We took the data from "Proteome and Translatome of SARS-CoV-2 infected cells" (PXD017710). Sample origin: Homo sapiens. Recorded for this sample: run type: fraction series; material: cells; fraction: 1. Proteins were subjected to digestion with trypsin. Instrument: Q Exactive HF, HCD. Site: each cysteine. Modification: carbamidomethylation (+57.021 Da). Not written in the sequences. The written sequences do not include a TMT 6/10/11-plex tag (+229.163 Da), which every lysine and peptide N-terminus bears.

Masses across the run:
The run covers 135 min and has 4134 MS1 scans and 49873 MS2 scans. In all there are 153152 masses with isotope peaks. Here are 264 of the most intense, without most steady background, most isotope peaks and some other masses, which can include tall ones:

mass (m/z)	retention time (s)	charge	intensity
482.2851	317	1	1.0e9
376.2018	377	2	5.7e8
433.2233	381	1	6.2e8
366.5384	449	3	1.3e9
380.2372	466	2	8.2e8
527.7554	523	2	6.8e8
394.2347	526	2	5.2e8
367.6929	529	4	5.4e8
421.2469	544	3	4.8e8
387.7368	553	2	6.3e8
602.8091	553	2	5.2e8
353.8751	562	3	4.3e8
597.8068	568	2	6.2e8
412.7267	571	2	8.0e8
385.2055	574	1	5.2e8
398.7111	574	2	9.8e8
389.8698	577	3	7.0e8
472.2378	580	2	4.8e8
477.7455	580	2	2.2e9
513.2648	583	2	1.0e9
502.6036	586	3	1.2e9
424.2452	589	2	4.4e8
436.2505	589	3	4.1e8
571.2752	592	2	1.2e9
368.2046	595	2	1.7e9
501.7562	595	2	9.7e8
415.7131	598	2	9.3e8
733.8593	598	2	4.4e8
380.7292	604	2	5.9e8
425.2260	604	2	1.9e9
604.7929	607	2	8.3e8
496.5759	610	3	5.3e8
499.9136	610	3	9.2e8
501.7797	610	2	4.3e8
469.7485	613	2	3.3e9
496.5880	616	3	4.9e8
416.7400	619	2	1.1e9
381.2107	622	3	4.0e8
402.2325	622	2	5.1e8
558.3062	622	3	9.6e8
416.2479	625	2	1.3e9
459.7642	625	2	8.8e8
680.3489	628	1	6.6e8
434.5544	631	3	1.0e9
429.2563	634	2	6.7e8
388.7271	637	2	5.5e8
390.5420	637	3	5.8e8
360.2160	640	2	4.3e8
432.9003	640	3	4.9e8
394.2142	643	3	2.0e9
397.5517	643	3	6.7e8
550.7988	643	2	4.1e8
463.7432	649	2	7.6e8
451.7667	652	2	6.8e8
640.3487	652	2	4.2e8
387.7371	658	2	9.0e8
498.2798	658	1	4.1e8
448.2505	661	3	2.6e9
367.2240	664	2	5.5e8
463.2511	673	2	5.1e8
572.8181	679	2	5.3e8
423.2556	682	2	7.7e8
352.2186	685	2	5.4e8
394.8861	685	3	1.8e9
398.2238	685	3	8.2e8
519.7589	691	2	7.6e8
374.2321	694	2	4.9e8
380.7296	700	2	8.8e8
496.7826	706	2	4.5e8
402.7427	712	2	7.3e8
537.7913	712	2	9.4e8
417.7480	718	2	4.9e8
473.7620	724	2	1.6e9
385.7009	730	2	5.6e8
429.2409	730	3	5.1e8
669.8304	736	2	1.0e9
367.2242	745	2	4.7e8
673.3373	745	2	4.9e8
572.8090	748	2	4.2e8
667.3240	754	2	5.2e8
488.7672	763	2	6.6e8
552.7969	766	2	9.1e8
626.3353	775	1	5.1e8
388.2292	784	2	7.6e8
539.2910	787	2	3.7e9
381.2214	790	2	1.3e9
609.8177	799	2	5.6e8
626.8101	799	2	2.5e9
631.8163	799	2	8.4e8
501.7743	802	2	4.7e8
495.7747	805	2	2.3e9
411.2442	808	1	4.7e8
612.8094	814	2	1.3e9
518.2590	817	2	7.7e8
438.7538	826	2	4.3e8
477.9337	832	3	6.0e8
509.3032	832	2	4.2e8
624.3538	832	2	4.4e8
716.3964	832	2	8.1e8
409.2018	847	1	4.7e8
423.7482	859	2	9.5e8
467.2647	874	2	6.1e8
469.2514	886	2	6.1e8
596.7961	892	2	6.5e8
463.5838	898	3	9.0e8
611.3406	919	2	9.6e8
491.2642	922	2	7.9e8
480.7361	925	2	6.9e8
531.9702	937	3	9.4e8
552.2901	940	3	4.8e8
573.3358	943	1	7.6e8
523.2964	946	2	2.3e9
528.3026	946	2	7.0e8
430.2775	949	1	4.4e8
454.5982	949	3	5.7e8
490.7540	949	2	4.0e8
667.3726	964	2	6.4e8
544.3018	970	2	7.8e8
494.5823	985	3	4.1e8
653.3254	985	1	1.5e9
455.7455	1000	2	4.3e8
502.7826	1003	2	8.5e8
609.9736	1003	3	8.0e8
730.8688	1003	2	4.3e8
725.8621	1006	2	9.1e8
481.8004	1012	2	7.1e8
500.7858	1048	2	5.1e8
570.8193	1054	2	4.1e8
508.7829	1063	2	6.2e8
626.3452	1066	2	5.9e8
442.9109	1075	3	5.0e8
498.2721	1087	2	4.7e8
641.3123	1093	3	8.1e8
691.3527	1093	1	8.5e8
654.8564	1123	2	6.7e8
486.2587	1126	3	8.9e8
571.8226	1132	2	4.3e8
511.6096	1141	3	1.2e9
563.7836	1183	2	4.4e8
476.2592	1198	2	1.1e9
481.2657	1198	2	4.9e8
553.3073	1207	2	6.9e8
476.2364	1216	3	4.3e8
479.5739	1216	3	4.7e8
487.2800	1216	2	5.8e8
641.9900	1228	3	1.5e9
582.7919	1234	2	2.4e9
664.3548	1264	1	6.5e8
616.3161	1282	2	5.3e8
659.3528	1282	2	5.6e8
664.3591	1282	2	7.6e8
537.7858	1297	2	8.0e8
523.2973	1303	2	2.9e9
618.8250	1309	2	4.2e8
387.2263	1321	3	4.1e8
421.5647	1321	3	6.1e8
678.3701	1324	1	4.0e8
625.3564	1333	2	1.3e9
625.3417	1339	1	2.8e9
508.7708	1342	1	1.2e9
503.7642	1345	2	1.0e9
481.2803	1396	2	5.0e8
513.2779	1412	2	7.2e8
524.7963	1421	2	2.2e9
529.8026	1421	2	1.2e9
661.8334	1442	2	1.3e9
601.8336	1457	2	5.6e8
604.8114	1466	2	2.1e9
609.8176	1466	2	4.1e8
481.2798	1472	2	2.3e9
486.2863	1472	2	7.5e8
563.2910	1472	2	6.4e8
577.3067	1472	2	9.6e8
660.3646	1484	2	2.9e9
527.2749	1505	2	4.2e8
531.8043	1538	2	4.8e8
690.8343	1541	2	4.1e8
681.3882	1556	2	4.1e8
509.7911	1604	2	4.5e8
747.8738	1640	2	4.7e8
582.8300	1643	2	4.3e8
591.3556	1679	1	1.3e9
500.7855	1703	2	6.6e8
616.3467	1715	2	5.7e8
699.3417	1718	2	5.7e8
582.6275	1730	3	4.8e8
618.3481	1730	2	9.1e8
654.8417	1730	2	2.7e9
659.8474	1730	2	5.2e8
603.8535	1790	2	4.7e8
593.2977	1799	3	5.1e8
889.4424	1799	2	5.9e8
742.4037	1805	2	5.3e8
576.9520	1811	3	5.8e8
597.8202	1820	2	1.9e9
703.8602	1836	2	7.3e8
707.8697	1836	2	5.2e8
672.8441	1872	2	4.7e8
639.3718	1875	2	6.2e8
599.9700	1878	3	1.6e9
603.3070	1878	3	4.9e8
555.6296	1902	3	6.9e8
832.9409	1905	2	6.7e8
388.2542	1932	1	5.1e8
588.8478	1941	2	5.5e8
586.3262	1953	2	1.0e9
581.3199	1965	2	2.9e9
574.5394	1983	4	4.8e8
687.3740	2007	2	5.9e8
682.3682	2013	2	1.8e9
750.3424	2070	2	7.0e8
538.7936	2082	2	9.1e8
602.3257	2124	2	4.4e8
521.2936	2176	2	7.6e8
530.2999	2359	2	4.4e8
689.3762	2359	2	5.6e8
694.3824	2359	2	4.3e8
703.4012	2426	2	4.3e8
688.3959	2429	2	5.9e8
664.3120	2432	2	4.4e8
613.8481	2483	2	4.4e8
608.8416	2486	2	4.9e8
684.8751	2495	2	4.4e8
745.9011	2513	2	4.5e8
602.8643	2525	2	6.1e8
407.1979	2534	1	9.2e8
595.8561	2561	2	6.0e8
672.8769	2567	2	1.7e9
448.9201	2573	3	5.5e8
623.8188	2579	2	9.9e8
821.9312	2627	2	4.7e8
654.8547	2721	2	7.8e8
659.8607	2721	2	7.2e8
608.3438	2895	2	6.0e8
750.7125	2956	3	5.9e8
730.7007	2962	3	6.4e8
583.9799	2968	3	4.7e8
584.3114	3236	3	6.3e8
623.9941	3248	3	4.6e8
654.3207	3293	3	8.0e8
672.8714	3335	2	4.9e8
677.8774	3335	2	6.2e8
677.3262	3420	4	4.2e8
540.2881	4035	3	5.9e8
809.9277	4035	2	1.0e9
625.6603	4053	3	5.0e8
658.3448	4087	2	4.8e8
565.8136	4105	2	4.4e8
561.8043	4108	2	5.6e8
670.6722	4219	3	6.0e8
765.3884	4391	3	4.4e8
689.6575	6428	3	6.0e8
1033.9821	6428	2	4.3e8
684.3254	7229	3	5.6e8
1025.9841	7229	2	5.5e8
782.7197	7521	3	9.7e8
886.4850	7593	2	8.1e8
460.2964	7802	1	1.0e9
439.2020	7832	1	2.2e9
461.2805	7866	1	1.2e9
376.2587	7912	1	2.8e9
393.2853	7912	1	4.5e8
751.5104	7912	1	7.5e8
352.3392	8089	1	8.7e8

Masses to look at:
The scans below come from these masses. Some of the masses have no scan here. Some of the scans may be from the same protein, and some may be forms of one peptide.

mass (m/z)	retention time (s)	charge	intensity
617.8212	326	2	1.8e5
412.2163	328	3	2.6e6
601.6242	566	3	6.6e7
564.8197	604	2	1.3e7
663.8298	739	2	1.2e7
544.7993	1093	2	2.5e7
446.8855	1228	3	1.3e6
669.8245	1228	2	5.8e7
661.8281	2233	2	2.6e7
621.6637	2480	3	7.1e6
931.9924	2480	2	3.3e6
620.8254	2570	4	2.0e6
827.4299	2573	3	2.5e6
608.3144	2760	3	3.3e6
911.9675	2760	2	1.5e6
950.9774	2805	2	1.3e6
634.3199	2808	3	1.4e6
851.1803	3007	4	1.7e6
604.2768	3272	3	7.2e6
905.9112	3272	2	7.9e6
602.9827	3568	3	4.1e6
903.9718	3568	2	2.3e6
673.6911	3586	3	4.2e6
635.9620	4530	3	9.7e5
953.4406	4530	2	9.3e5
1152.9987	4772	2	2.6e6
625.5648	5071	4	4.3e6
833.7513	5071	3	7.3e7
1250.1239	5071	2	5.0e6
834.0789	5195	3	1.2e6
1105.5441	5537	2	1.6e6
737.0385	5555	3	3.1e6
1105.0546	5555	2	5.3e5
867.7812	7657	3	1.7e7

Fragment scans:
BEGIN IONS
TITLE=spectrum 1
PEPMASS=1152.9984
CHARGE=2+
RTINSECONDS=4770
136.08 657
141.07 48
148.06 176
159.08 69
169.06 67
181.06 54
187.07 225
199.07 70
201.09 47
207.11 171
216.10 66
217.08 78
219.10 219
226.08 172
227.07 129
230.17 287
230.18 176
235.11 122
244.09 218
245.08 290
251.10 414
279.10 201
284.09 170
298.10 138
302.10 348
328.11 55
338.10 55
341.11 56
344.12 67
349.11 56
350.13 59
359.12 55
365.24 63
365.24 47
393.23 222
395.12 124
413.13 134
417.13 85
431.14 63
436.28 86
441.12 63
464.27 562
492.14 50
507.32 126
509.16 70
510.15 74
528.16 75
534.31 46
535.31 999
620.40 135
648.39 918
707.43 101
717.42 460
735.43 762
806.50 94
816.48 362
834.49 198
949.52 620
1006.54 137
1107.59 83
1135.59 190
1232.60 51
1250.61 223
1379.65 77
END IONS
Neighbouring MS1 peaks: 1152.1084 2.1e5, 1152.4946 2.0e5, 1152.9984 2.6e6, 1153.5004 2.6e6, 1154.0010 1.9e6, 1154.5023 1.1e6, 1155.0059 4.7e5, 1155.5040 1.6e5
Proposed sequence: YAALSVDGEDENEGEDYAE - 99%
Fragment matches: imm Y 136.08; y1 148.06; GE-CO internal 159.08; GE-H2O internal 169.06; GE internal 187.07; y2-H2O 201.09; YA-CO internal 207.11; EN-CO internal 216.10; ED-CO internal 217.08; y2 219.10; EN-H2O internal 226.08; ED-H2O internal 227.07; intact tag 230.17; YA internal 235.11; EN internal 244.09; ED internal 245.08; DY-CO internal 251.10; DY internal 279.10; DGE-H2O internal 284.09; DGE internal 302.10; DEN-H2O internal 341.11; DYA internal 350.13; DEN internal 359.12; a1 365.24; b1 393.23; DGED internal 417.13; GEDE internal 431.14; a2 436.28; b2 464.27; a3 507.32; b3 535.31; a4 620.40; b4 648.39; a5 707.43; b5-H2O 717.42; b5 735.43; a6 806.50; b6-H2O 816.48; b6 834.49; b7 949.52; b8 1006.54; a9 1107.59; b9 1135.59; b10-H2O 1232.60; b10 1250.61; b11 1379.65

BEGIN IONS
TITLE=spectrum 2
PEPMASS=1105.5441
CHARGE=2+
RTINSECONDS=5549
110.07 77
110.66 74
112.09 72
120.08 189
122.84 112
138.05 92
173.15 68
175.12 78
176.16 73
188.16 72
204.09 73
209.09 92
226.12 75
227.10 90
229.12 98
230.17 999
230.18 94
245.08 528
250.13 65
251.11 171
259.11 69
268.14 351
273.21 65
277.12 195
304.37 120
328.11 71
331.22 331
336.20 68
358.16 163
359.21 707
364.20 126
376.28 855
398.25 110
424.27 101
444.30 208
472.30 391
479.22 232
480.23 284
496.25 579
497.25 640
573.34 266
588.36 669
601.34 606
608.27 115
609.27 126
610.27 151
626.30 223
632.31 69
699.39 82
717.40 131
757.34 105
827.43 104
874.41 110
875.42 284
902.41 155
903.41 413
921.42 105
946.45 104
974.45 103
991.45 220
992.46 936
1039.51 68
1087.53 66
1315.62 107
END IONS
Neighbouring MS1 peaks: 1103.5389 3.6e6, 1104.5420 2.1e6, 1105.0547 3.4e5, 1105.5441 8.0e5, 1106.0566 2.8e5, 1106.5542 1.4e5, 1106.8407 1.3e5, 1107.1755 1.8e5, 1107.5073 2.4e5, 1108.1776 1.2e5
Proposed sequence: ELEPEM[Oxidation]EFEIEPDK via the M+1 peak - 90%
Fragment matches: imm F 120.08; intact tag 230.17; a1 331.22; b1 359.21; y1 376.28; a2 444.30; b2 472.30; a3 573.34; y3 588.36; b3 601.34; y4-H2O 699.39; y4 717.40; b5 827.43; b7-CH4SO 1039.51; b9-CH4SO 1315.62

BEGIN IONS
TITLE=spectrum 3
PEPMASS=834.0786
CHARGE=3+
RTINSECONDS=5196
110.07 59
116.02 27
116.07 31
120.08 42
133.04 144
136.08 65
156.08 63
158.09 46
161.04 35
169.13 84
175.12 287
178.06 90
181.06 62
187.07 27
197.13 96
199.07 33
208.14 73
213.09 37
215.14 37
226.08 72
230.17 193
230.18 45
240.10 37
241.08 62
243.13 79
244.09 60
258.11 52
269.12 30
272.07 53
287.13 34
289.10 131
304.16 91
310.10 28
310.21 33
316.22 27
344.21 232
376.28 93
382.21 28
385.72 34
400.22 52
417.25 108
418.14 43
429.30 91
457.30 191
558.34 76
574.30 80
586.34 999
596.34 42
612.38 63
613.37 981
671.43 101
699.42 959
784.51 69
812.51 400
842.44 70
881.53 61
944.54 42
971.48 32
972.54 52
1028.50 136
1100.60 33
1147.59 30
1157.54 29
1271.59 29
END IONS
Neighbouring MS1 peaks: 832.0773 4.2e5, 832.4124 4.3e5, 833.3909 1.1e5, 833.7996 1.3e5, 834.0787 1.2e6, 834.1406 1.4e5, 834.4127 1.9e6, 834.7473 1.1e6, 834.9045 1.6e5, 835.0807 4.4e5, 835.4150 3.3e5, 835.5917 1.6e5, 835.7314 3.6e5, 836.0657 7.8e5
Proposed sequence: NIELICQENEGENDPVLQ[Deamidated]R - 99%
Fragment matches: imm C(cam) 133.04; y1-NH3 158.09; PV-CO internal 169.13; y1 175.12; EG internal 187.07; PV internal 197.13; DP internal 213.09; IE-CO internal 215.14; EN-H2O internal 226.08; intact tag 230.17; QE-H2O internal 240.10; IE internal 243.13; EN internal 244.09; QE internal 258.11; y2-NH3 287.13; CQ internal 289.10; y2 304.16; PVL internal 310.21; a1 316.22; b1 344.21; y3-NH3 400.22; y3 417.25; CQE internal 418.14; a2 429.30; b2 457.30; a3 558.34; b3 586.34; y5-NH3 596.34; y5 613.37; a4 671.43; b4 699.42; a5 784.51; b5 812.51; y7 842.44; a6 944.54; y8 971.48; b6 972.54; y9 1028.50; b7 1100.60; y10 1157.54; y11 1271.59

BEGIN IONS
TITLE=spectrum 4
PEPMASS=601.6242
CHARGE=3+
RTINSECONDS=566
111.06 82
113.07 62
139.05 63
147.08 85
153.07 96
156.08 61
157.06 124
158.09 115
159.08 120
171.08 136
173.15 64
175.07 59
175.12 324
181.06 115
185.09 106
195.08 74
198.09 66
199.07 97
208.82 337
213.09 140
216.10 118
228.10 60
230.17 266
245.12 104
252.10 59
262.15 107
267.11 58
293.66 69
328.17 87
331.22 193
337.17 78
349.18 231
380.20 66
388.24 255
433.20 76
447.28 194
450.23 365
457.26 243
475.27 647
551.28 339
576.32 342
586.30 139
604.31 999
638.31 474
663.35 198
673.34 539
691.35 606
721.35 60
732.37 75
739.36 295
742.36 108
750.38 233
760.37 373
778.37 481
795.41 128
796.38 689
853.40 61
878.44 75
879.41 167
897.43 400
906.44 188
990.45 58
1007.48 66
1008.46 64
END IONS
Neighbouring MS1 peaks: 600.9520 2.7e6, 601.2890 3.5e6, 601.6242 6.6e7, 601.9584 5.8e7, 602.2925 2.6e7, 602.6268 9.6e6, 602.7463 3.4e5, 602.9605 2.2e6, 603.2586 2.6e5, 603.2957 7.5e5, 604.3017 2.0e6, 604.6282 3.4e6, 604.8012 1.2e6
Proposed sequence: TGSESSQTGTSTTSSR - 99%
Fragment matches: SS-CO internal 147.08; SS-H2O internal 157.06; y1-NH3 158.09; TG internal 159.08; SS internal 175.07; y1 175.12; SQ-H2O internal 198.09; SQ internal 216.10; intact tag 230.17; y2-NH3 245.12; y2 262.15; b1 331.22; y3 349.18; b2 388.24; y4-NH3 433.20; a3 447.28; y4 450.23; b3-H2O 457.26; b3 475.27; y5 551.28; a4 576.32; b4-H2O 586.30; b4 604.31; y6 638.31; a5 663.35; b5-H2O 673.34; b5 691.35; y7-H2O 721.35; y7 739.36; a6 750.38; b6-H2O 760.37; b6 778.37; y8 796.38; a7 878.44; y9-H2O 879.41; y9 897.43; b7 906.44; b8-NH3 990.45; b8 1007.48; y10-NH3 1008.46

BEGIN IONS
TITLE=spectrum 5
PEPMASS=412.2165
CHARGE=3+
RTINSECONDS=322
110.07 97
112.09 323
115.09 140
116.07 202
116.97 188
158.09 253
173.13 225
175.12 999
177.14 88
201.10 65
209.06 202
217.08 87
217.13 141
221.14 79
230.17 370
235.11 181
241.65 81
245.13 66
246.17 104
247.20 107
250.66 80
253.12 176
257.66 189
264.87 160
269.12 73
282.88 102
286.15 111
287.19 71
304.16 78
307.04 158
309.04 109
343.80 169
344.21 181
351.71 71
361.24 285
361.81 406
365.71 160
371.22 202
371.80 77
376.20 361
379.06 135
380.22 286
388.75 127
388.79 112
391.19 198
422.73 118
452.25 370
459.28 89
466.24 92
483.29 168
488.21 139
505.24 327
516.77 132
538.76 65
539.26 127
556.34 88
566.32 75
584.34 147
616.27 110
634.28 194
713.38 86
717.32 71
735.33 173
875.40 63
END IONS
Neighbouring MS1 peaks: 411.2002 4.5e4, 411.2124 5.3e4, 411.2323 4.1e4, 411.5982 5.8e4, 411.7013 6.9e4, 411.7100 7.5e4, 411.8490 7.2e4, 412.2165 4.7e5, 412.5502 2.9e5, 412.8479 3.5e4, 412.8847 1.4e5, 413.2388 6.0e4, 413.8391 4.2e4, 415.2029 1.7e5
Proposed sequence: NRTENSER - 99%
Fragment matches: imm R-NH3 112.09; y1-NH3 158.09; y1 175.12; intact tag 230.17; b2(2+) 250.66; y4(2+) 253.12; y2-H2O 286.15; y2 304.16; b1 344.21; b4(2+) 365.71; y3 391.19; b5(2+) 422.73; b6(2+) 466.24; b2-NH3 483.29; y4-NH3 488.21; y4 505.24; b3-NH3 584.34; y5-H2O 616.27; y5 634.28; b4-NH3 713.38; y6-H2O 717.32; y6 735.33

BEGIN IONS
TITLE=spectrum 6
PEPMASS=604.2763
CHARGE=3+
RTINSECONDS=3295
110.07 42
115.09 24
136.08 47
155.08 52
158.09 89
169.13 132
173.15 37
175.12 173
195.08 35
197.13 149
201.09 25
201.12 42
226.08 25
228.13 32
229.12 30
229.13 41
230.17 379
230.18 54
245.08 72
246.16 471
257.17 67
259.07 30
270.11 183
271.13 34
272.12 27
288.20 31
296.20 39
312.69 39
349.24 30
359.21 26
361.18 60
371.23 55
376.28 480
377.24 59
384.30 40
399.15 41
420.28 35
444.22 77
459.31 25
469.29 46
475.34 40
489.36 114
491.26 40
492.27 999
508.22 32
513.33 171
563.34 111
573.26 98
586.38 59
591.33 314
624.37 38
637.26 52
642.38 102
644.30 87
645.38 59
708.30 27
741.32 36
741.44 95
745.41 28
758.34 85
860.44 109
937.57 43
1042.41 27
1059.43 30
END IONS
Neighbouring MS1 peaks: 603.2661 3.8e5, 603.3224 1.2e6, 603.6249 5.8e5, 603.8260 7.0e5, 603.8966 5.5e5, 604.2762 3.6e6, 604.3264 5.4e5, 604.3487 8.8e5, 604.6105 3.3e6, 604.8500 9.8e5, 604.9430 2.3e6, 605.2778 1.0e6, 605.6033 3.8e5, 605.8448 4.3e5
Proposed sequence: FDVPGDENAEM[Oxidation]DAR - 99%
Fragment matches: PG internal 155.08; y1-NH3 158.09; VP-CO internal 169.13; y1 175.12; VP internal 197.13; AE internal 201.09; y2-NH3 229.13; intact tag 230.17; DE internal 245.08; y2 246.16; PGD internal 270.11; a1 349.24; y3 361.18; b1 377.24; PGDE internal 399.15; y4-CH4SO 444.22; b2 492.27; y4 508.22; a3 563.34; y5-CH4SO 573.26; b3 591.33; y5 637.26; y6-CH4SO 644.30; y6 708.30; b5 745.41; y7-CH4SO 758.34; b6 860.44; y10-CH4SO 1059.43

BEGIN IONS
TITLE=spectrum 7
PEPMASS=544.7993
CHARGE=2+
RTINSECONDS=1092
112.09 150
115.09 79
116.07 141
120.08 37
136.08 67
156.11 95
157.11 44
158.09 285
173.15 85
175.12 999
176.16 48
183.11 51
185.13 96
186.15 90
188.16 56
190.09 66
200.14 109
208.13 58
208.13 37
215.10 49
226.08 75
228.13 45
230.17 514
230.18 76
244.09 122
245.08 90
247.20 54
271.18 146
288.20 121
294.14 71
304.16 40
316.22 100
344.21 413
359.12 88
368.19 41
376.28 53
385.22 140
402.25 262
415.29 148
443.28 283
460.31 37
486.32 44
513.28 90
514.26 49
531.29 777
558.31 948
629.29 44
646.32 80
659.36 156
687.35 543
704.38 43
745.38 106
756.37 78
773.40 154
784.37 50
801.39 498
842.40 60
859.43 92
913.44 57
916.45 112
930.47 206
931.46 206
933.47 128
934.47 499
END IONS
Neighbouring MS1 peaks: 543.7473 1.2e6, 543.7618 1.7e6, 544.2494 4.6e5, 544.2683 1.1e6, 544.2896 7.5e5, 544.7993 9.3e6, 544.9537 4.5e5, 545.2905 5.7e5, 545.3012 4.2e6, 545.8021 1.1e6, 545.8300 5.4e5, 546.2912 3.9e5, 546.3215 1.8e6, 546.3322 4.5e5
Proposed sequence: NVDENIR - 99%
Fragment matches: imm R-NH3 112.09; y1-H2O 157.11; y1-NH3 158.09; y1 175.12; NI-CO internal 200.14; VD internal 215.10; EN-H2O internal 226.08; NI internal 228.13; intact tag 230.17; EN internal 244.09; DE internal 245.08; y2-NH3 271.18; y2 288.20; a1 316.22; b1 344.21; DEN internal 359.12; y3-NH3 385.22; y3 402.25; a2 415.29; b2 443.28; y4-H2O 513.28; y4-NH3 514.26; y4 531.29; b3 558.31; y5-NH3 629.29; y5 646.32; a4 659.36; b4 687.35; y6 745.38; a5 773.40; b5-NH3 784.37; b5 801.39

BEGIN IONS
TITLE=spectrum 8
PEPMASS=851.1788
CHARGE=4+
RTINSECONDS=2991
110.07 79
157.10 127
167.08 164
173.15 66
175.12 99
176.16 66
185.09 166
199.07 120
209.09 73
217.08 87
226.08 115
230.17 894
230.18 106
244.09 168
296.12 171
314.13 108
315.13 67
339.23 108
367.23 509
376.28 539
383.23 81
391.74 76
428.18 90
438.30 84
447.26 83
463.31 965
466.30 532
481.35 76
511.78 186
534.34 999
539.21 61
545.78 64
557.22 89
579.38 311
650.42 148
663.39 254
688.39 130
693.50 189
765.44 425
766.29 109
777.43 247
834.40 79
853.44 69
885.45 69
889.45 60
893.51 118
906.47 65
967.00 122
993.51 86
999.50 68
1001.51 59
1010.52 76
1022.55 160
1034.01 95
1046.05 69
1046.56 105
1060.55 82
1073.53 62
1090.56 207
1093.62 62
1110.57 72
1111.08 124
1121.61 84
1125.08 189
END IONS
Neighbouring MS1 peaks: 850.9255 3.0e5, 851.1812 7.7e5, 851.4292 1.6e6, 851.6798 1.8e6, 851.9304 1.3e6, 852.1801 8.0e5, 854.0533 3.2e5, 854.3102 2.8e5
Proposed sequence: HVIADQEVM[Oxidation]ETNRVESVEPSENEASK - 99%
Fragment matches: imm H 110.07; PS-CO internal 157.10; PS-H2O internal 167.08; PS internal 185.09; ES-H2O internal 199.07; ES internal 217.08; intact tag 230.17; DQ internal 244.09; EPS-H2O internal 296.12; EPS internal 314.13; ADQ internal 315.13; a1 339.23; b1 367.23; y1 376.28; b5(2+) 383.23; PSEN internal 428.18; a2 438.30; b6(2+) 447.26; y2 463.31; b2 466.30; b7(2+) 511.78; y3 534.34; y8(2+) 545.78; PSENE internal 557.22; b3 579.38; b4 650.42; y4 663.39; b5 765.44; y5 777.43; y6-NH3 889.45; b6 893.51; y6 906.47; y7 993.51; b7 1022.55; y8-NH3 1073.53; y8 1090.56; a8 1093.62; b8 1121.61

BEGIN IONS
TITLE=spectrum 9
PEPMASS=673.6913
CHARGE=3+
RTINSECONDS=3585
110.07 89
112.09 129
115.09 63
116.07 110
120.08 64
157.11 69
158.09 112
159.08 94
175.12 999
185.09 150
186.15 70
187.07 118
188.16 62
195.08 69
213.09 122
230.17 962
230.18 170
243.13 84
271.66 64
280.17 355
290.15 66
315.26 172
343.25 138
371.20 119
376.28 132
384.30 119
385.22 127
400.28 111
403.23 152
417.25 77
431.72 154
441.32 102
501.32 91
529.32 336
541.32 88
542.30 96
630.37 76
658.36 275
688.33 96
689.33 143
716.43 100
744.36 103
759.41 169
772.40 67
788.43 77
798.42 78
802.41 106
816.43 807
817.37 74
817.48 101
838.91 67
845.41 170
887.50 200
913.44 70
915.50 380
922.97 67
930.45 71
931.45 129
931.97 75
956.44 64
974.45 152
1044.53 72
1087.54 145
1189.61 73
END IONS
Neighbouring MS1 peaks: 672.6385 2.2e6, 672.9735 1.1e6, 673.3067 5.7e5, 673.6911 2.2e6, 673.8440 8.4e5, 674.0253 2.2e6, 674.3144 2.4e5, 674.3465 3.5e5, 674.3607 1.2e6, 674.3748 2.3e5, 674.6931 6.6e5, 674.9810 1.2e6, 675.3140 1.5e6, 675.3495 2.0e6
Proposed sequence: IGEETGVIETSDRLDR - 99%
Fragment matches: imm R-NH3 112.09; y1-H2O 157.11; y1-NH3 158.09; TG internal 159.08; y1 175.12; GE internal 187.07; intact tag 230.17; IE internal 243.13; y4-NH3(2+) 271.66; y4(2+) 280.17; y2 290.15; a1 315.26; b1 343.25; y3-H2O 385.22; b2 400.28; y3 403.23; y7(2+) 431.72; a3 501.32; b3 529.32; y4-H2O 541.32; y4-NH3 542.30; a4 630.37; b4 658.36; y6-NH3 744.36; b5 759.41; a6 788.43; b6-H2O 798.42; b6 816.43; y15(2+) 838.91; y7-NH3 845.41; a7 887.50; b7 915.50; b15(2+) 922.97; y8-NH3 974.45; y9-NH3 1087.54

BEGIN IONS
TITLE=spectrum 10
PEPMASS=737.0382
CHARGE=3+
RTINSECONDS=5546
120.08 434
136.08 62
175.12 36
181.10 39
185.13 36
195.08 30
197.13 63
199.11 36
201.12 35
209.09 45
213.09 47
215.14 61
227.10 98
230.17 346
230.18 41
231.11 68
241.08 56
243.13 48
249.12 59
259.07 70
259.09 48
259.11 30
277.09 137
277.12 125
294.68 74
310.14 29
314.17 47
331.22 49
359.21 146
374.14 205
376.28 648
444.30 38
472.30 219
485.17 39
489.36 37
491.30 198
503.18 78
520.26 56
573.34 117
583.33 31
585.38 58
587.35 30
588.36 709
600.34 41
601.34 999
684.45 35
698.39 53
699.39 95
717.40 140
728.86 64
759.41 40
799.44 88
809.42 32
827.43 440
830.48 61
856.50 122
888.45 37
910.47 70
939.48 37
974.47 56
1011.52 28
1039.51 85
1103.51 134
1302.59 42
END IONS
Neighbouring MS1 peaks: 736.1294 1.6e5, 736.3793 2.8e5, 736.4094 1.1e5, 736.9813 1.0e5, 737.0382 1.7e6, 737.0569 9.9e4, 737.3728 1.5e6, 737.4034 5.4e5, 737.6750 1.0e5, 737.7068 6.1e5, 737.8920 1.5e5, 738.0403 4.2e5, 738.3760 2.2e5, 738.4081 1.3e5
Proposed sequence: ELEPEM[Oxidation]EFEIEPDK - 99%
Fragment matches: imm F 120.08; EP-CO internal 199.11; EP-H2O internal 209.09; PD internal 213.09; LE-CO internal 215.14; EP internal 227.10; intact tag 230.17; LE internal 243.13; EF-CO internal 249.12; EM[Oxidation]-H2O internal 259.07; EF-H2O internal 259.11; EM[Oxidation] internal 277.09; EF internal 277.12; y3(2+) 294.68; a1 331.22; b1 359.21; PEM[Oxidation] internal 374.14; y1 376.28; a2 444.30; b2 472.30; y2 491.30; EPEM[Oxidation] internal 503.18; a3 573.34; b3-H2O 583.33; y3 588.36; b3 601.34; b4 698.39; y4-H2O 699.39; y4 717.40; a5 799.44; b5-H2O 809.42; b5 827.43; y5 830.48; b6-CH4SO 910.47; b6 974.47; b7-CH4SO 1039.51; b7 1103.51

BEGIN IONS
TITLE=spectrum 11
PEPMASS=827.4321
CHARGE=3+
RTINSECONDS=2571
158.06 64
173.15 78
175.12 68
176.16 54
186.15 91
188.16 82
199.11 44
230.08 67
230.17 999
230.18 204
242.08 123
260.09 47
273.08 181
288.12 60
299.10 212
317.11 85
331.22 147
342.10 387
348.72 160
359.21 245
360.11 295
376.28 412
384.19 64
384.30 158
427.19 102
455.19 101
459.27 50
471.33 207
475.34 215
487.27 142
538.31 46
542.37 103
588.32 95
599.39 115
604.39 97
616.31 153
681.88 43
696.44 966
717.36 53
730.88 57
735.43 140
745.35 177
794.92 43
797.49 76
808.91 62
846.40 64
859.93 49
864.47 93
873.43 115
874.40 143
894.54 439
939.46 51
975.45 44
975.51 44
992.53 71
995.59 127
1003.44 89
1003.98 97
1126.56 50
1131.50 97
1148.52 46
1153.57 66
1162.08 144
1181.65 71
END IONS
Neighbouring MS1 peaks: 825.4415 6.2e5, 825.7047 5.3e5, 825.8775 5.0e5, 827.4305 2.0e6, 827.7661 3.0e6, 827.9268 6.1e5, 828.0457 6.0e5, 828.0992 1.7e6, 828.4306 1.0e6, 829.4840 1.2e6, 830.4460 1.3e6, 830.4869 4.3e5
Proposed sequence: EQEEEEQKQEMEVK - 99%
Fragment matches: intact tag 230.17; a1 331.22; b1 359.21; y1 376.28; a2 459.27; y2 475.34; b2 487.27; a3 588.32; y3 604.39; b3 616.31; a4 717.36; y4 735.43; b4 745.35; b9(2+) 808.91; a5 846.40; y5 864.47; b10(2+) 873.43; b5 874.40; a6 975.45; y6-NH3 975.51; y6 992.53; b6 1003.44; b7 1131.50

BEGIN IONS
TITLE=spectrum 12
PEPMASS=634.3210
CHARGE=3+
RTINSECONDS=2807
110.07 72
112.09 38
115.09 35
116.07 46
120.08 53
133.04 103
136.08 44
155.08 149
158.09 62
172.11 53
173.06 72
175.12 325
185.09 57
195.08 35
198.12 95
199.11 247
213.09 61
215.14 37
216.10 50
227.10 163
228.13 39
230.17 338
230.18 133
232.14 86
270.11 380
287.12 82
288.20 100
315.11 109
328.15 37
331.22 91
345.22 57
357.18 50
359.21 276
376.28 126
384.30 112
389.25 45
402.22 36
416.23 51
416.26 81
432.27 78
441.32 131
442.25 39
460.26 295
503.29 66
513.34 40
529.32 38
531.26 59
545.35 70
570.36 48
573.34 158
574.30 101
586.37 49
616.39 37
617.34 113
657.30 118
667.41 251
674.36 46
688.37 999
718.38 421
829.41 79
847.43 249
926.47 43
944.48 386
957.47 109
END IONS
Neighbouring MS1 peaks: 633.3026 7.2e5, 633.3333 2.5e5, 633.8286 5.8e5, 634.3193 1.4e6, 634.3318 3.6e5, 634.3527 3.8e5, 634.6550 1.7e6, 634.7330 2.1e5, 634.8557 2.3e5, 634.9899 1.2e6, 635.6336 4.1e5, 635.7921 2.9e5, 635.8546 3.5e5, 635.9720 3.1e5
Proposed sequence: ETLDPGDPETNNTIR - 99%
Fragment matches: imm R-NH3 112.09; PG internal 155.08; y1-NH3 158.09; GD internal 173.06; y1 175.12; DP-CO internal 185.09; PE-CO internal 199.11; DP internal 213.09; TL internal 215.14; TN internal 216.10; PE internal 227.10; intact tag 230.17; DPG internal 270.11; y2 288.20; PET internal 328.15; a1 331.22; b1 359.21; y3 389.25; a2 432.27; b2-H2O 442.25; b2 460.26; y4 503.29; a3 545.35; b3 573.34; y5 617.34; b4 688.37; y6 718.38; y7-H2O 829.41; y7 847.43; y8-H2O 926.47; y8 944.48; b7 957.47

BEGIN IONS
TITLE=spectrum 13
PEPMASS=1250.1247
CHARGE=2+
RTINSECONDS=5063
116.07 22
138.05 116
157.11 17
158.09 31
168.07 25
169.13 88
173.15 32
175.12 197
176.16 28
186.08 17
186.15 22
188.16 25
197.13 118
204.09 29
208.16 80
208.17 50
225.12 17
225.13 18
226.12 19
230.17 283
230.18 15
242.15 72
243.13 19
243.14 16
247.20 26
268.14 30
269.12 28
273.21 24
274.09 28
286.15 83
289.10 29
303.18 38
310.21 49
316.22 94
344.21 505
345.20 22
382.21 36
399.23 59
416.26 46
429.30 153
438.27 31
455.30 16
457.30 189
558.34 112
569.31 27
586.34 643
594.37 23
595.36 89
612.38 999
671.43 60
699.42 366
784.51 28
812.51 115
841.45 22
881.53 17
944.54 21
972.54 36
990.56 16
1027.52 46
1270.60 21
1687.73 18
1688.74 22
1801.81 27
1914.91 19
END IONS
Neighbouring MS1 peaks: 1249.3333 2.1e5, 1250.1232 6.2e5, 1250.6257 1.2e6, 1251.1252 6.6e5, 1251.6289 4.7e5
Compared with scan 3, this peptide measures about 0.98 Da lighter. Shared peaks include scan 3's b1, b2, b3, b4, b5, b6 and y1. Moved by the same mass: scan 3's y2 to 303.18, y3 to 416.26, y5 to 612.38, y7 to 841.45, y9 to 1027.52.
Proposed sequence: NIELICQENEGENDPVLQR - 99%
Fragment matches: y1-H2O 157.11; y1-NH3 158.09; PV-CO internal 169.13; y1 175.12; PV internal 197.13; IE-H2O internal 225.12; intact tag 230.17; LQ internal 242.15; IE internal 243.13; y2-NH3 286.15; CQ internal 289.10; y2 303.18; PVL internal 310.21; a1 316.22; b1 344.21; y3-NH3 399.23; y3 416.26; a2 429.30; PVLQ internal 438.27; b2 457.30; a3 558.34; b3-NH3 569.31; b3 586.34; y5-NH3 595.36; y5 612.38; a4 671.43; b4 699.42; a5 784.51; b5 812.51; y7 841.45; a6 944.54; b6 972.54; y9 1027.52; y11 1270.60; y14 1687.73; y14 M+1 1688.74

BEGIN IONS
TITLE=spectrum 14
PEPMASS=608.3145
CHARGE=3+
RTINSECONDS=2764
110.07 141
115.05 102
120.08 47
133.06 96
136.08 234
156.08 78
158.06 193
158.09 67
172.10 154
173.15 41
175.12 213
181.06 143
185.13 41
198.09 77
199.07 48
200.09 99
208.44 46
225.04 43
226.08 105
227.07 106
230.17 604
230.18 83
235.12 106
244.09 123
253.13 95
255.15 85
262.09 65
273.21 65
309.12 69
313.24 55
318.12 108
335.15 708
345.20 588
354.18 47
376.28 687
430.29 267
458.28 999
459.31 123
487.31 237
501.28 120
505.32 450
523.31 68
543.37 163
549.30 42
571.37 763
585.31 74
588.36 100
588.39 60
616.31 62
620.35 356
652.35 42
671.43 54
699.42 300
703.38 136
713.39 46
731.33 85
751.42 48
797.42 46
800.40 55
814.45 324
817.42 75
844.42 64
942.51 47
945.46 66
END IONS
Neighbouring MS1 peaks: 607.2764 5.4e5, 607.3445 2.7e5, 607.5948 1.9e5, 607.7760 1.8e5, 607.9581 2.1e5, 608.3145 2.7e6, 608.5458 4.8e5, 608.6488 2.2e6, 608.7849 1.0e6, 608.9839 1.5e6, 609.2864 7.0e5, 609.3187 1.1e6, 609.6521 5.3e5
Proposed sequence: DLIQDQNM[Oxidation]DEK - 99%
Fragment matches: intact tag 230.17; QD internal 244.09; NM[Oxidation] internal 262.09; b1 345.20; y1 376.28; a2 430.29; b2 458.28; y2-H2O 487.31; y2 505.32; a3 543.37; b3 571.37; y3 620.35; a4 671.43; b4 699.42; y4-CH4SO 703.38; b5-NH3 797.42; b5 814.45; y5-CH4SO 817.42; b6 942.51

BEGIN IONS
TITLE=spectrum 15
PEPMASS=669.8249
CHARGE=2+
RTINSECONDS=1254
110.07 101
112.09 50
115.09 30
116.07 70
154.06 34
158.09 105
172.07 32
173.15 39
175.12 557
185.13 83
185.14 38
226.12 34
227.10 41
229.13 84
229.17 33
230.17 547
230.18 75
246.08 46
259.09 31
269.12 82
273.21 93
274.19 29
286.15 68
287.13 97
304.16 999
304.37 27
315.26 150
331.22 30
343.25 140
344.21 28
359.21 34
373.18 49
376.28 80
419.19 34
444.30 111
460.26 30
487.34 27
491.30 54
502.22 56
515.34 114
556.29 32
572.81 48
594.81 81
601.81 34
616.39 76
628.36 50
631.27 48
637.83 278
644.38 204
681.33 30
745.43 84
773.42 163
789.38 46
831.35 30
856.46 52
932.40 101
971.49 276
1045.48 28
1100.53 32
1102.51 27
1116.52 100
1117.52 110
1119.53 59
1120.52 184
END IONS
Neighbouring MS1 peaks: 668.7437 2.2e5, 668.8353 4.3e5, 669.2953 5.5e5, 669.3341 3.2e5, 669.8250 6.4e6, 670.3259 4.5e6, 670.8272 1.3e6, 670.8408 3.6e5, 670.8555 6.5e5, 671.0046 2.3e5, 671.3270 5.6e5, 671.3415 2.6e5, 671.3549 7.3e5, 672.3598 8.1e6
Proposed sequence: LTAEEM[Oxidation]DER - 99%
Fragment matches: imm R-NH3 112.09; y1-NH3 158.09; y1 175.12; intact tag 230.17; EE internal 259.09; y2-H2O 286.15; y2-NH3 287.13; y2 304.16; a1 315.26; b1 343.25; y3 419.19; b2 444.30; a3 487.34; y4-CH4SO 502.22; b3 515.34; a4 616.39; y5-CH4SO 631.27; precursor-CH4SO(2+) 637.83; b4 644.38; a5 745.43; b5 773.42; y7-CH4SO 831.35; b6-CH4SO 856.46; y8-CH4SO 932.40; b7-CH4SO 971.49; b8-CH4SO 1100.53

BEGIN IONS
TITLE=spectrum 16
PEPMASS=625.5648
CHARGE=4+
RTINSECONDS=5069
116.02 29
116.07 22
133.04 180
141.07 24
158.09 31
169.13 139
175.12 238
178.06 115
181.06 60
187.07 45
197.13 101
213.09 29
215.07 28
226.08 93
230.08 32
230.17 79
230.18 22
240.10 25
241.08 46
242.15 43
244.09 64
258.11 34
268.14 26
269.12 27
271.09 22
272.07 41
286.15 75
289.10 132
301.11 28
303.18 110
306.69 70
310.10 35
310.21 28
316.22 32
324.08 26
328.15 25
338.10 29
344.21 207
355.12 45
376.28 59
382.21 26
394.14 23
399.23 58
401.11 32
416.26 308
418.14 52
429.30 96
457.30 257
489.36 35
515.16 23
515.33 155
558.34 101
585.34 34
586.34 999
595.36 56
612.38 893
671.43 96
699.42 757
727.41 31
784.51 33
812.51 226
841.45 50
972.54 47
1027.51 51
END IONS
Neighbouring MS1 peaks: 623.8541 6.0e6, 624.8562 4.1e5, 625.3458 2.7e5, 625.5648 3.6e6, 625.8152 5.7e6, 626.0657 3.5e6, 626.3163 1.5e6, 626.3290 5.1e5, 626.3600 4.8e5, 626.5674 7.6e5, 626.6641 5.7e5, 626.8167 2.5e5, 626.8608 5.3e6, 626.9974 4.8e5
The same neutral mass as scan 13, at another charge and at about the same time. The peaks in common include that scan's b5, b6, y1, y2, y3, y5, y7 and y9.
Proposed sequence: NIELICQENEGENDPVLQR - 99%
Fragment matches: imm C(cam) 133.04; y1-NH3 158.09; PV-CO internal 169.13; y1 175.12; EG internal 187.07; PV internal 197.13; DP internal 213.09; EN-H2O internal 226.08; ND internal 230.08; intact tag 230.17; QE-H2O internal 240.10; LQ internal 242.15; EN internal 244.09; QE internal 258.11; y2-NH3 286.15; CQ internal 289.10; NEG internal 301.11; y2 303.18; y5(2+) 306.69; PVL internal 310.21; a1 316.22; b1 344.21; y3-NH3 399.23; y3 416.26; CQE internal 418.14; a2 429.30; b2 457.30; y4 515.33; a3 558.34; b3 586.34; y5-NH3 595.36; y5 612.38; a4 671.43; b4 699.42; y6 727.41; a5 784.51; b5 812.51; y7 841.45; b6 972.54; y9 1027.51

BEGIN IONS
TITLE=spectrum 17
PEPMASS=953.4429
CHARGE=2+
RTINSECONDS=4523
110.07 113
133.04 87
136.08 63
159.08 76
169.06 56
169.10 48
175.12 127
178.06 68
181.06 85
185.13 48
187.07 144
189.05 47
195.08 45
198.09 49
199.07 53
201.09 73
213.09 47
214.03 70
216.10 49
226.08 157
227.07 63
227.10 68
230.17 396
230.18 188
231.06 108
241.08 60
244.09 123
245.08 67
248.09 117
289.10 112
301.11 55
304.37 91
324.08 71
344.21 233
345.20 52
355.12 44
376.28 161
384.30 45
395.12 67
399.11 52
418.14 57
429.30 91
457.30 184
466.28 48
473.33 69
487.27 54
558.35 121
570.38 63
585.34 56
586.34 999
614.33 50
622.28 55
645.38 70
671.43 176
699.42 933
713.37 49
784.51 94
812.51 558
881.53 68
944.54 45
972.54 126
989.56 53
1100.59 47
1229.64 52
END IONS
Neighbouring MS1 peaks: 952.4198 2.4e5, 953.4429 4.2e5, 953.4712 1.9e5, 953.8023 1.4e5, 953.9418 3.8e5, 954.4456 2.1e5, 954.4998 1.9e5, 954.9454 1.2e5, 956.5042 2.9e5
Compared with scan 16, the neutral mass is about 593.36 Da lighter. Recurring here: scan 16's b1, b2, b3, b4, b5 and b6. Shifted by that mass: scan 16's y7 to 248.09 (y2 here).
Proposed sequence: NIELICQENEGEND - 99%
Fragment matches: imm C(cam) 133.04; EG-CO internal 159.08; EG-H2O internal 169.06; EG internal 187.07; EN-CO internal 216.10; EN-H2O internal 226.08; intact tag 230.17; y2-NH3 231.06; EN internal 244.09; y2 248.09; CQ internal 289.10; NEG internal 301.11; b1 344.21; CQE internal 418.14; a2 429.30; b2 457.30; a3 558.35; b3 586.34; a4 671.43; b4 699.42; a5 784.51; b5 812.51; a6 944.54; b6 972.54; b7 1100.59; b8 1229.64

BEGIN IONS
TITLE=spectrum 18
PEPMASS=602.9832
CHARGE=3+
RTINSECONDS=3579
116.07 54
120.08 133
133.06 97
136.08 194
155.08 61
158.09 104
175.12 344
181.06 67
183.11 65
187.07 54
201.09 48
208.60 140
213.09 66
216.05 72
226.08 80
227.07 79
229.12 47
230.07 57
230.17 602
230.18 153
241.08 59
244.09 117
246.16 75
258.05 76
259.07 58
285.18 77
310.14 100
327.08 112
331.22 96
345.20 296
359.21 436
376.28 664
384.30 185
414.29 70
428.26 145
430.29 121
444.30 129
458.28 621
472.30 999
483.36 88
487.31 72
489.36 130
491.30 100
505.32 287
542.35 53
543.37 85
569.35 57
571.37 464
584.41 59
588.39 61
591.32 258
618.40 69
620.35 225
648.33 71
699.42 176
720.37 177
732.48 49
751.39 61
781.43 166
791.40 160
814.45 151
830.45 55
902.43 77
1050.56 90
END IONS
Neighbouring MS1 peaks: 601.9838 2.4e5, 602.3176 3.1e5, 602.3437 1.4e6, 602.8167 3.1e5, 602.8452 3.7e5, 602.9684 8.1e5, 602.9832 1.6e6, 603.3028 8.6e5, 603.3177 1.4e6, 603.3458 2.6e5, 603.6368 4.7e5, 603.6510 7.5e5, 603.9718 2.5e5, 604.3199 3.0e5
Compared with scan 14, this peptide measures about 15.99 Da lighter. Recurring here: scan 14's b1, b2, b3, b4, b5, y1, y2 and y3.
Proposed sequence: DLIQDQNMDEK - 99%
Fragment matches: intact tag 230.17; b1 345.20; y1 376.28; a2 430.29; b2 458.28; y2-H2O 487.31; y2 505.32; a3 543.37; b3 571.37; y3 620.35; b4 699.42; y4 751.39; b5 814.45

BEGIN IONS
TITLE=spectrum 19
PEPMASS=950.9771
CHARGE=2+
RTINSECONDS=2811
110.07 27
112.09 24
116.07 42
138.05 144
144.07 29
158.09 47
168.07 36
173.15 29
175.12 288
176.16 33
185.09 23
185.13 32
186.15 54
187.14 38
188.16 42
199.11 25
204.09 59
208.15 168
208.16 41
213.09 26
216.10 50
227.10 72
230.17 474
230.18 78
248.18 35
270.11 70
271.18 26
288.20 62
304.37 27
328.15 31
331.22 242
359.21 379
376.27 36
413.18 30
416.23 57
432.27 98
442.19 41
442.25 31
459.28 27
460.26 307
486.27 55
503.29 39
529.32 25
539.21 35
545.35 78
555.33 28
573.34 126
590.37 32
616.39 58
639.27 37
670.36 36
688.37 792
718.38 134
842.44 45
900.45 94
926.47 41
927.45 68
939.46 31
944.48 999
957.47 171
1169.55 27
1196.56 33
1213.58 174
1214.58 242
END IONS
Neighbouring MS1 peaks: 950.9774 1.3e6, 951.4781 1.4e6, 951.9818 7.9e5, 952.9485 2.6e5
Same neutral mass as scan 12, at another charge and at about the same time. The peaks in common include that scan's b3, b4, b7, y1, y2, y4, y6 and y8.
Proposed sequence: ETLDPGDPETNNTIR - 99%
Fragment matches: imm R-NH3 112.09; y1-NH3 158.09; y1 175.12; DP-CO internal 185.09; PE-CO internal 199.11; DP internal 213.09; TN internal 216.10; PE internal 227.10; intact tag 230.17; DPG internal 270.11; y2-NH3 271.18; y2 288.20; PET internal 328.15; a1 331.22; b1 359.21; a2 432.27; PETN internal 442.19; b2-H2O 442.25; b2 460.26; y4-NH3 486.27; y4 503.29; a3 545.35; b3-H2O 555.33; b3 573.34; b4-H2O 670.36; b4 688.37; y6 718.38; b6 842.44; y8-H2O 926.47; y8-NH3 927.45; b7-H2O 939.46; y8 944.48; b7 957.47; y11-NH3 1196.56; y11 1213.58; y11 M+1 1214.58

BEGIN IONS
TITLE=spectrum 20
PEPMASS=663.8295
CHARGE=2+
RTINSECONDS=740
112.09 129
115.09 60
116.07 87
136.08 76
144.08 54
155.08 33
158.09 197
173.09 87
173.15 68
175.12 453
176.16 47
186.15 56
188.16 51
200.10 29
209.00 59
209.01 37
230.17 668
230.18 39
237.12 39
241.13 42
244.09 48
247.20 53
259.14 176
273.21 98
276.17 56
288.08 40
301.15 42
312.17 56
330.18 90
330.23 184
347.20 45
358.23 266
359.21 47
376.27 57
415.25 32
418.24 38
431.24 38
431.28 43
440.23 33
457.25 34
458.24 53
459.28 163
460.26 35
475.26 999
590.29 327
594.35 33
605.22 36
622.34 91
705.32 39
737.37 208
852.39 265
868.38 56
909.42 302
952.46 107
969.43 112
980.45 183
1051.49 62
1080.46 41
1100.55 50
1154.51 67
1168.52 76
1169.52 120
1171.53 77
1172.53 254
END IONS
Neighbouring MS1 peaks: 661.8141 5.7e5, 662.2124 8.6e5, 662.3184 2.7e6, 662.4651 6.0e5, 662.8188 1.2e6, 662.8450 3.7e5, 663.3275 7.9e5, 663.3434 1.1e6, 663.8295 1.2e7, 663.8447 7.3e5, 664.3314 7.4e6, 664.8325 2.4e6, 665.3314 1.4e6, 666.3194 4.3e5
Proposed sequence: QTYDDGAATR - 99%
Fragment matches: imm R-NH3 112.09; imm Y 136.08; AT-H2O internal 155.08; y1-NH3 158.09; AT internal 173.09; y1 175.12; GAA internal 200.10; intact tag 230.17; DGA internal 244.09; y2-NH3 259.14; y2 276.17; DDG internal 288.08; GAAT internal 301.15; y3-NH3 330.18; a1 330.23; y3 347.20; b1 358.23; y4 418.24; a2 431.28; y5-H2O 457.25; y5-NH3 458.24; b2 459.28; y5 475.26; y6 590.29; a3 594.35; b3 622.34; y7 705.32; b4 737.37; b5 852.39; y8 868.38; b6 909.42; a7 952.46; y9 969.43; b7 980.45; b8 1051.49

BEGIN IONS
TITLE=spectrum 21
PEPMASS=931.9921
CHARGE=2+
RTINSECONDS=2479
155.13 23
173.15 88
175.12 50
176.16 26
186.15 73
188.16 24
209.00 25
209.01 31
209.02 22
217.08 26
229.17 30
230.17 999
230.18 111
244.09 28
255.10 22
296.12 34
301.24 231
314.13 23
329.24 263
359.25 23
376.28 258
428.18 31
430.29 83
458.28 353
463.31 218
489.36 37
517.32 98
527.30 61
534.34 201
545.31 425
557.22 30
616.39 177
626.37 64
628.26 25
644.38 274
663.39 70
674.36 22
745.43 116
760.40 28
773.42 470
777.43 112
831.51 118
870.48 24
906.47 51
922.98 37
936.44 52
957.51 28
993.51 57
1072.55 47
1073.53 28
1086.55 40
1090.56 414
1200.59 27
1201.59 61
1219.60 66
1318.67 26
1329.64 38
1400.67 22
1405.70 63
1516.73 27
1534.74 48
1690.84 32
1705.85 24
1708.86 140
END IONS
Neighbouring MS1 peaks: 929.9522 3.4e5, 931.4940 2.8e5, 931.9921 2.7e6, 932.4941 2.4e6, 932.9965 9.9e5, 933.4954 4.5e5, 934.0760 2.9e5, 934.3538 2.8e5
Relative to scan 8, this peptide measures about 1538.72 Da lighter. The peaks in common include scan 8's y1, y2, y3, y4, y5, y6, y7 and y8.
Proposed sequence: VESVEPSENEASK - 99%
Fragment matches: ES internal 217.08; intact tag 230.17; EN internal 244.09; EPS-H2O internal 296.12; a1 301.24; EPS internal 314.13; b1 329.24; y1-NH3 359.25; y1 376.28; PSEN internal 428.18; a2 430.29; b2 458.28; y2 463.31; a3 517.32; b3-H2O 527.30; y3 534.34; b3 545.31; PSENE internal 557.22; a4 616.39; b4-H2O 626.37; PSENEA internal 628.26; b4 644.38; y4 663.39; a5 745.43; y5-NH3 760.40; b5 773.42; y5 777.43; b6 870.48; y6 906.47; precursor-H2O(2+) 922.98; b7 957.51; y7 993.51; y8-H2O 1072.55; y8-NH3 1073.53; b8 1086.55; y8 1090.56; b9 1200.59; y9-H2O 1201.59; y9 1219.60; y10 1318.67; b10 1329.64; b11 1400.67; y11 1405.70; y12-H2O 1516.73; y12 1534.74

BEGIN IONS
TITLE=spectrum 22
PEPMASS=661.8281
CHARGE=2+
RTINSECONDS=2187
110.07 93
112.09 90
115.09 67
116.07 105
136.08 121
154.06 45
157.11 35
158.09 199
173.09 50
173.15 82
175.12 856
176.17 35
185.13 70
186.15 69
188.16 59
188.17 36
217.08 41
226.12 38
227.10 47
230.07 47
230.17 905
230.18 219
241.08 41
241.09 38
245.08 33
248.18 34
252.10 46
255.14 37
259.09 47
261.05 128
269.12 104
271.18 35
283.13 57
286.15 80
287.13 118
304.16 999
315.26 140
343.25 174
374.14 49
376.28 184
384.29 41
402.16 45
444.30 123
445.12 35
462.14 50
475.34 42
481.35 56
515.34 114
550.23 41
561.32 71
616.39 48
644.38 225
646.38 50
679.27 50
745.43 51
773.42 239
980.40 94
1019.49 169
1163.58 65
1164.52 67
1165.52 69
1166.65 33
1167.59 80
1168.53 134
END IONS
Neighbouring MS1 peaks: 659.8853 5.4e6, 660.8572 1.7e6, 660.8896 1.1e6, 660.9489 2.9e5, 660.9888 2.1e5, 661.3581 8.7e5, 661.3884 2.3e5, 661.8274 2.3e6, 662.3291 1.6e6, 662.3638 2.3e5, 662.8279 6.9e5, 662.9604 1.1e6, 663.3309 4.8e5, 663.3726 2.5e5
Against scan 15, the neutral mass is about 15.99 Da lighter. The peaks in common include that scan's b1, b2, b3, b4, b5, y1 and y2.
Proposed sequence: LTAEEMDER - 99%
Fragment matches: imm R-NH3 112.09; y1-H2O 157.11; y1-NH3 158.09; TA internal 173.09; y1 175.12; DE-CO internal 217.08; intact tag 230.17; EE-H2O internal 241.08; DE internal 245.08; EE internal 259.09; y2-H2O 286.15; y2-NH3 287.13; y2 304.16; a1 315.26; b1 343.25; y3-NH3 402.16; b2 444.30; b3 515.34; y4 550.23; a4 616.39; b4 644.38; y5 679.27; a5 745.43; b5 773.42; y8 980.40; b7 1019.49

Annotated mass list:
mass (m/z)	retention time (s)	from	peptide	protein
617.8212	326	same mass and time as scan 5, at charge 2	NRTENSER	IQGAP1
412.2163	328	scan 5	NRTENSER	IQGAP1
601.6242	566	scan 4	TGSESSQTGTSTTSSR	EIF4B
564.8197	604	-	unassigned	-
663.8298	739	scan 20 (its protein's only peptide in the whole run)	QTYDDGAATR	ZC3H14 (rests on one peptide)
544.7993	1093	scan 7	NVDENIR	PNN
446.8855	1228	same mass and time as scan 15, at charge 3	LTAEEM[Oxidation]DER	IQGAP1
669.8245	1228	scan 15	LTAEEM[Oxidation]DER	IQGAP1
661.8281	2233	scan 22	LTAEEMDER	IQGAP1
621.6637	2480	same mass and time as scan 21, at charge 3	VESVEPSENEASK	PNN
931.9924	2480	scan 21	VESVEPSENEASK	PNN
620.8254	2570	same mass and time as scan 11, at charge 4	EQEEEEQKQEMEVK	PNN
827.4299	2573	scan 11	EQEEEEQKQEMEVK	PNN
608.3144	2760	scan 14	DLIQDQNM[Oxidation]DEK	PNN
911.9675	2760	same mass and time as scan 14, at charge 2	DLIQDQNM[Oxidation]DEK	PNN
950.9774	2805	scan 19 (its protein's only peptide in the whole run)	ETLDPGDPETNNTIR	PRPF39 (rests on one peptide)
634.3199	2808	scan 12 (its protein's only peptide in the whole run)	ETLDPGDPETNNTIR	PRPF39 (rests on one peptide)
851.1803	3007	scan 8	HVIADQEVM[Oxidation]ETNRVESVEPSENEASK	PNN
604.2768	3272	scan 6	FDVPGDENAEM[Oxidation]DAR	IQGAP1
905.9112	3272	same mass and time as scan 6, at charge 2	FDVPGDENAEM[Oxidation]DAR	IQGAP1
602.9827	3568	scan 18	DLIQDQNMDEK	PNN
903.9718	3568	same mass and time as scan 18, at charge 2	DLIQDQNMDEK	PNN
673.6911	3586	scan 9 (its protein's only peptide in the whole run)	IGEETGVIETSDRLDR	FAT1 (rests on one peptide)
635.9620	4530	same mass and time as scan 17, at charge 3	NIELICQENEGEND	MAPRE1
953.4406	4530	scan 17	NIELICQENEGEND	MAPRE1
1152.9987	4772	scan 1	YAALSVDGEDENEGEDYAE	EIF4B
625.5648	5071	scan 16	NIELICQENEGENDPVLQR	MAPRE1
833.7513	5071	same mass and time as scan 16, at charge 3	NIELICQENEGENDPVLQR	MAPRE1
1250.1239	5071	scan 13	NIELICQENEGENDPVLQR	MAPRE1
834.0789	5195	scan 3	NIELICQENEGENDPVLQ[Deamidated]R	MAPRE1
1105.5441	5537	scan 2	ELEPEM[Oxidation]EFEIEPDK via the M+1 peak	PNN
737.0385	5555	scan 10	ELEPEM[Oxidation]EFEIEPDK	PNN
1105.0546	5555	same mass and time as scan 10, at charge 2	ELEPEM[Oxidation]EFEIEPDK	PNN
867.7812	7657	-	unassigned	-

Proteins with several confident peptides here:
- Scans 1 and 4: 2 peptides of Eukaryotic translation initiation factor 4B (EIF4B, P23588). These scans cover residues 420-435 and 593-611 of its 611 residues.
- Scans 2, 7, 8, 10, 11, 14, 18 and 21: 6 peptides of Pinin (PNN, Q9H307). These scans cover residues 21-27, 127-137, 352-365 and 398-437 of its 717 residues.
- Scans 3, 13, 16 and 17: 2 peptides of Microtubule-associated protein RP/EB family member 1 (MAPRE1, Q15691). These scans cover residues 223-241 of its 268 residues.
- Scans 5, 6, 15 and 22: 3 peptides of Ras GTPase-activating-like protein IQGAP1 (IQGAP1, P46940). These scans cover residues 26-34, 275-282 and 1369-1382 of its 1657 residues.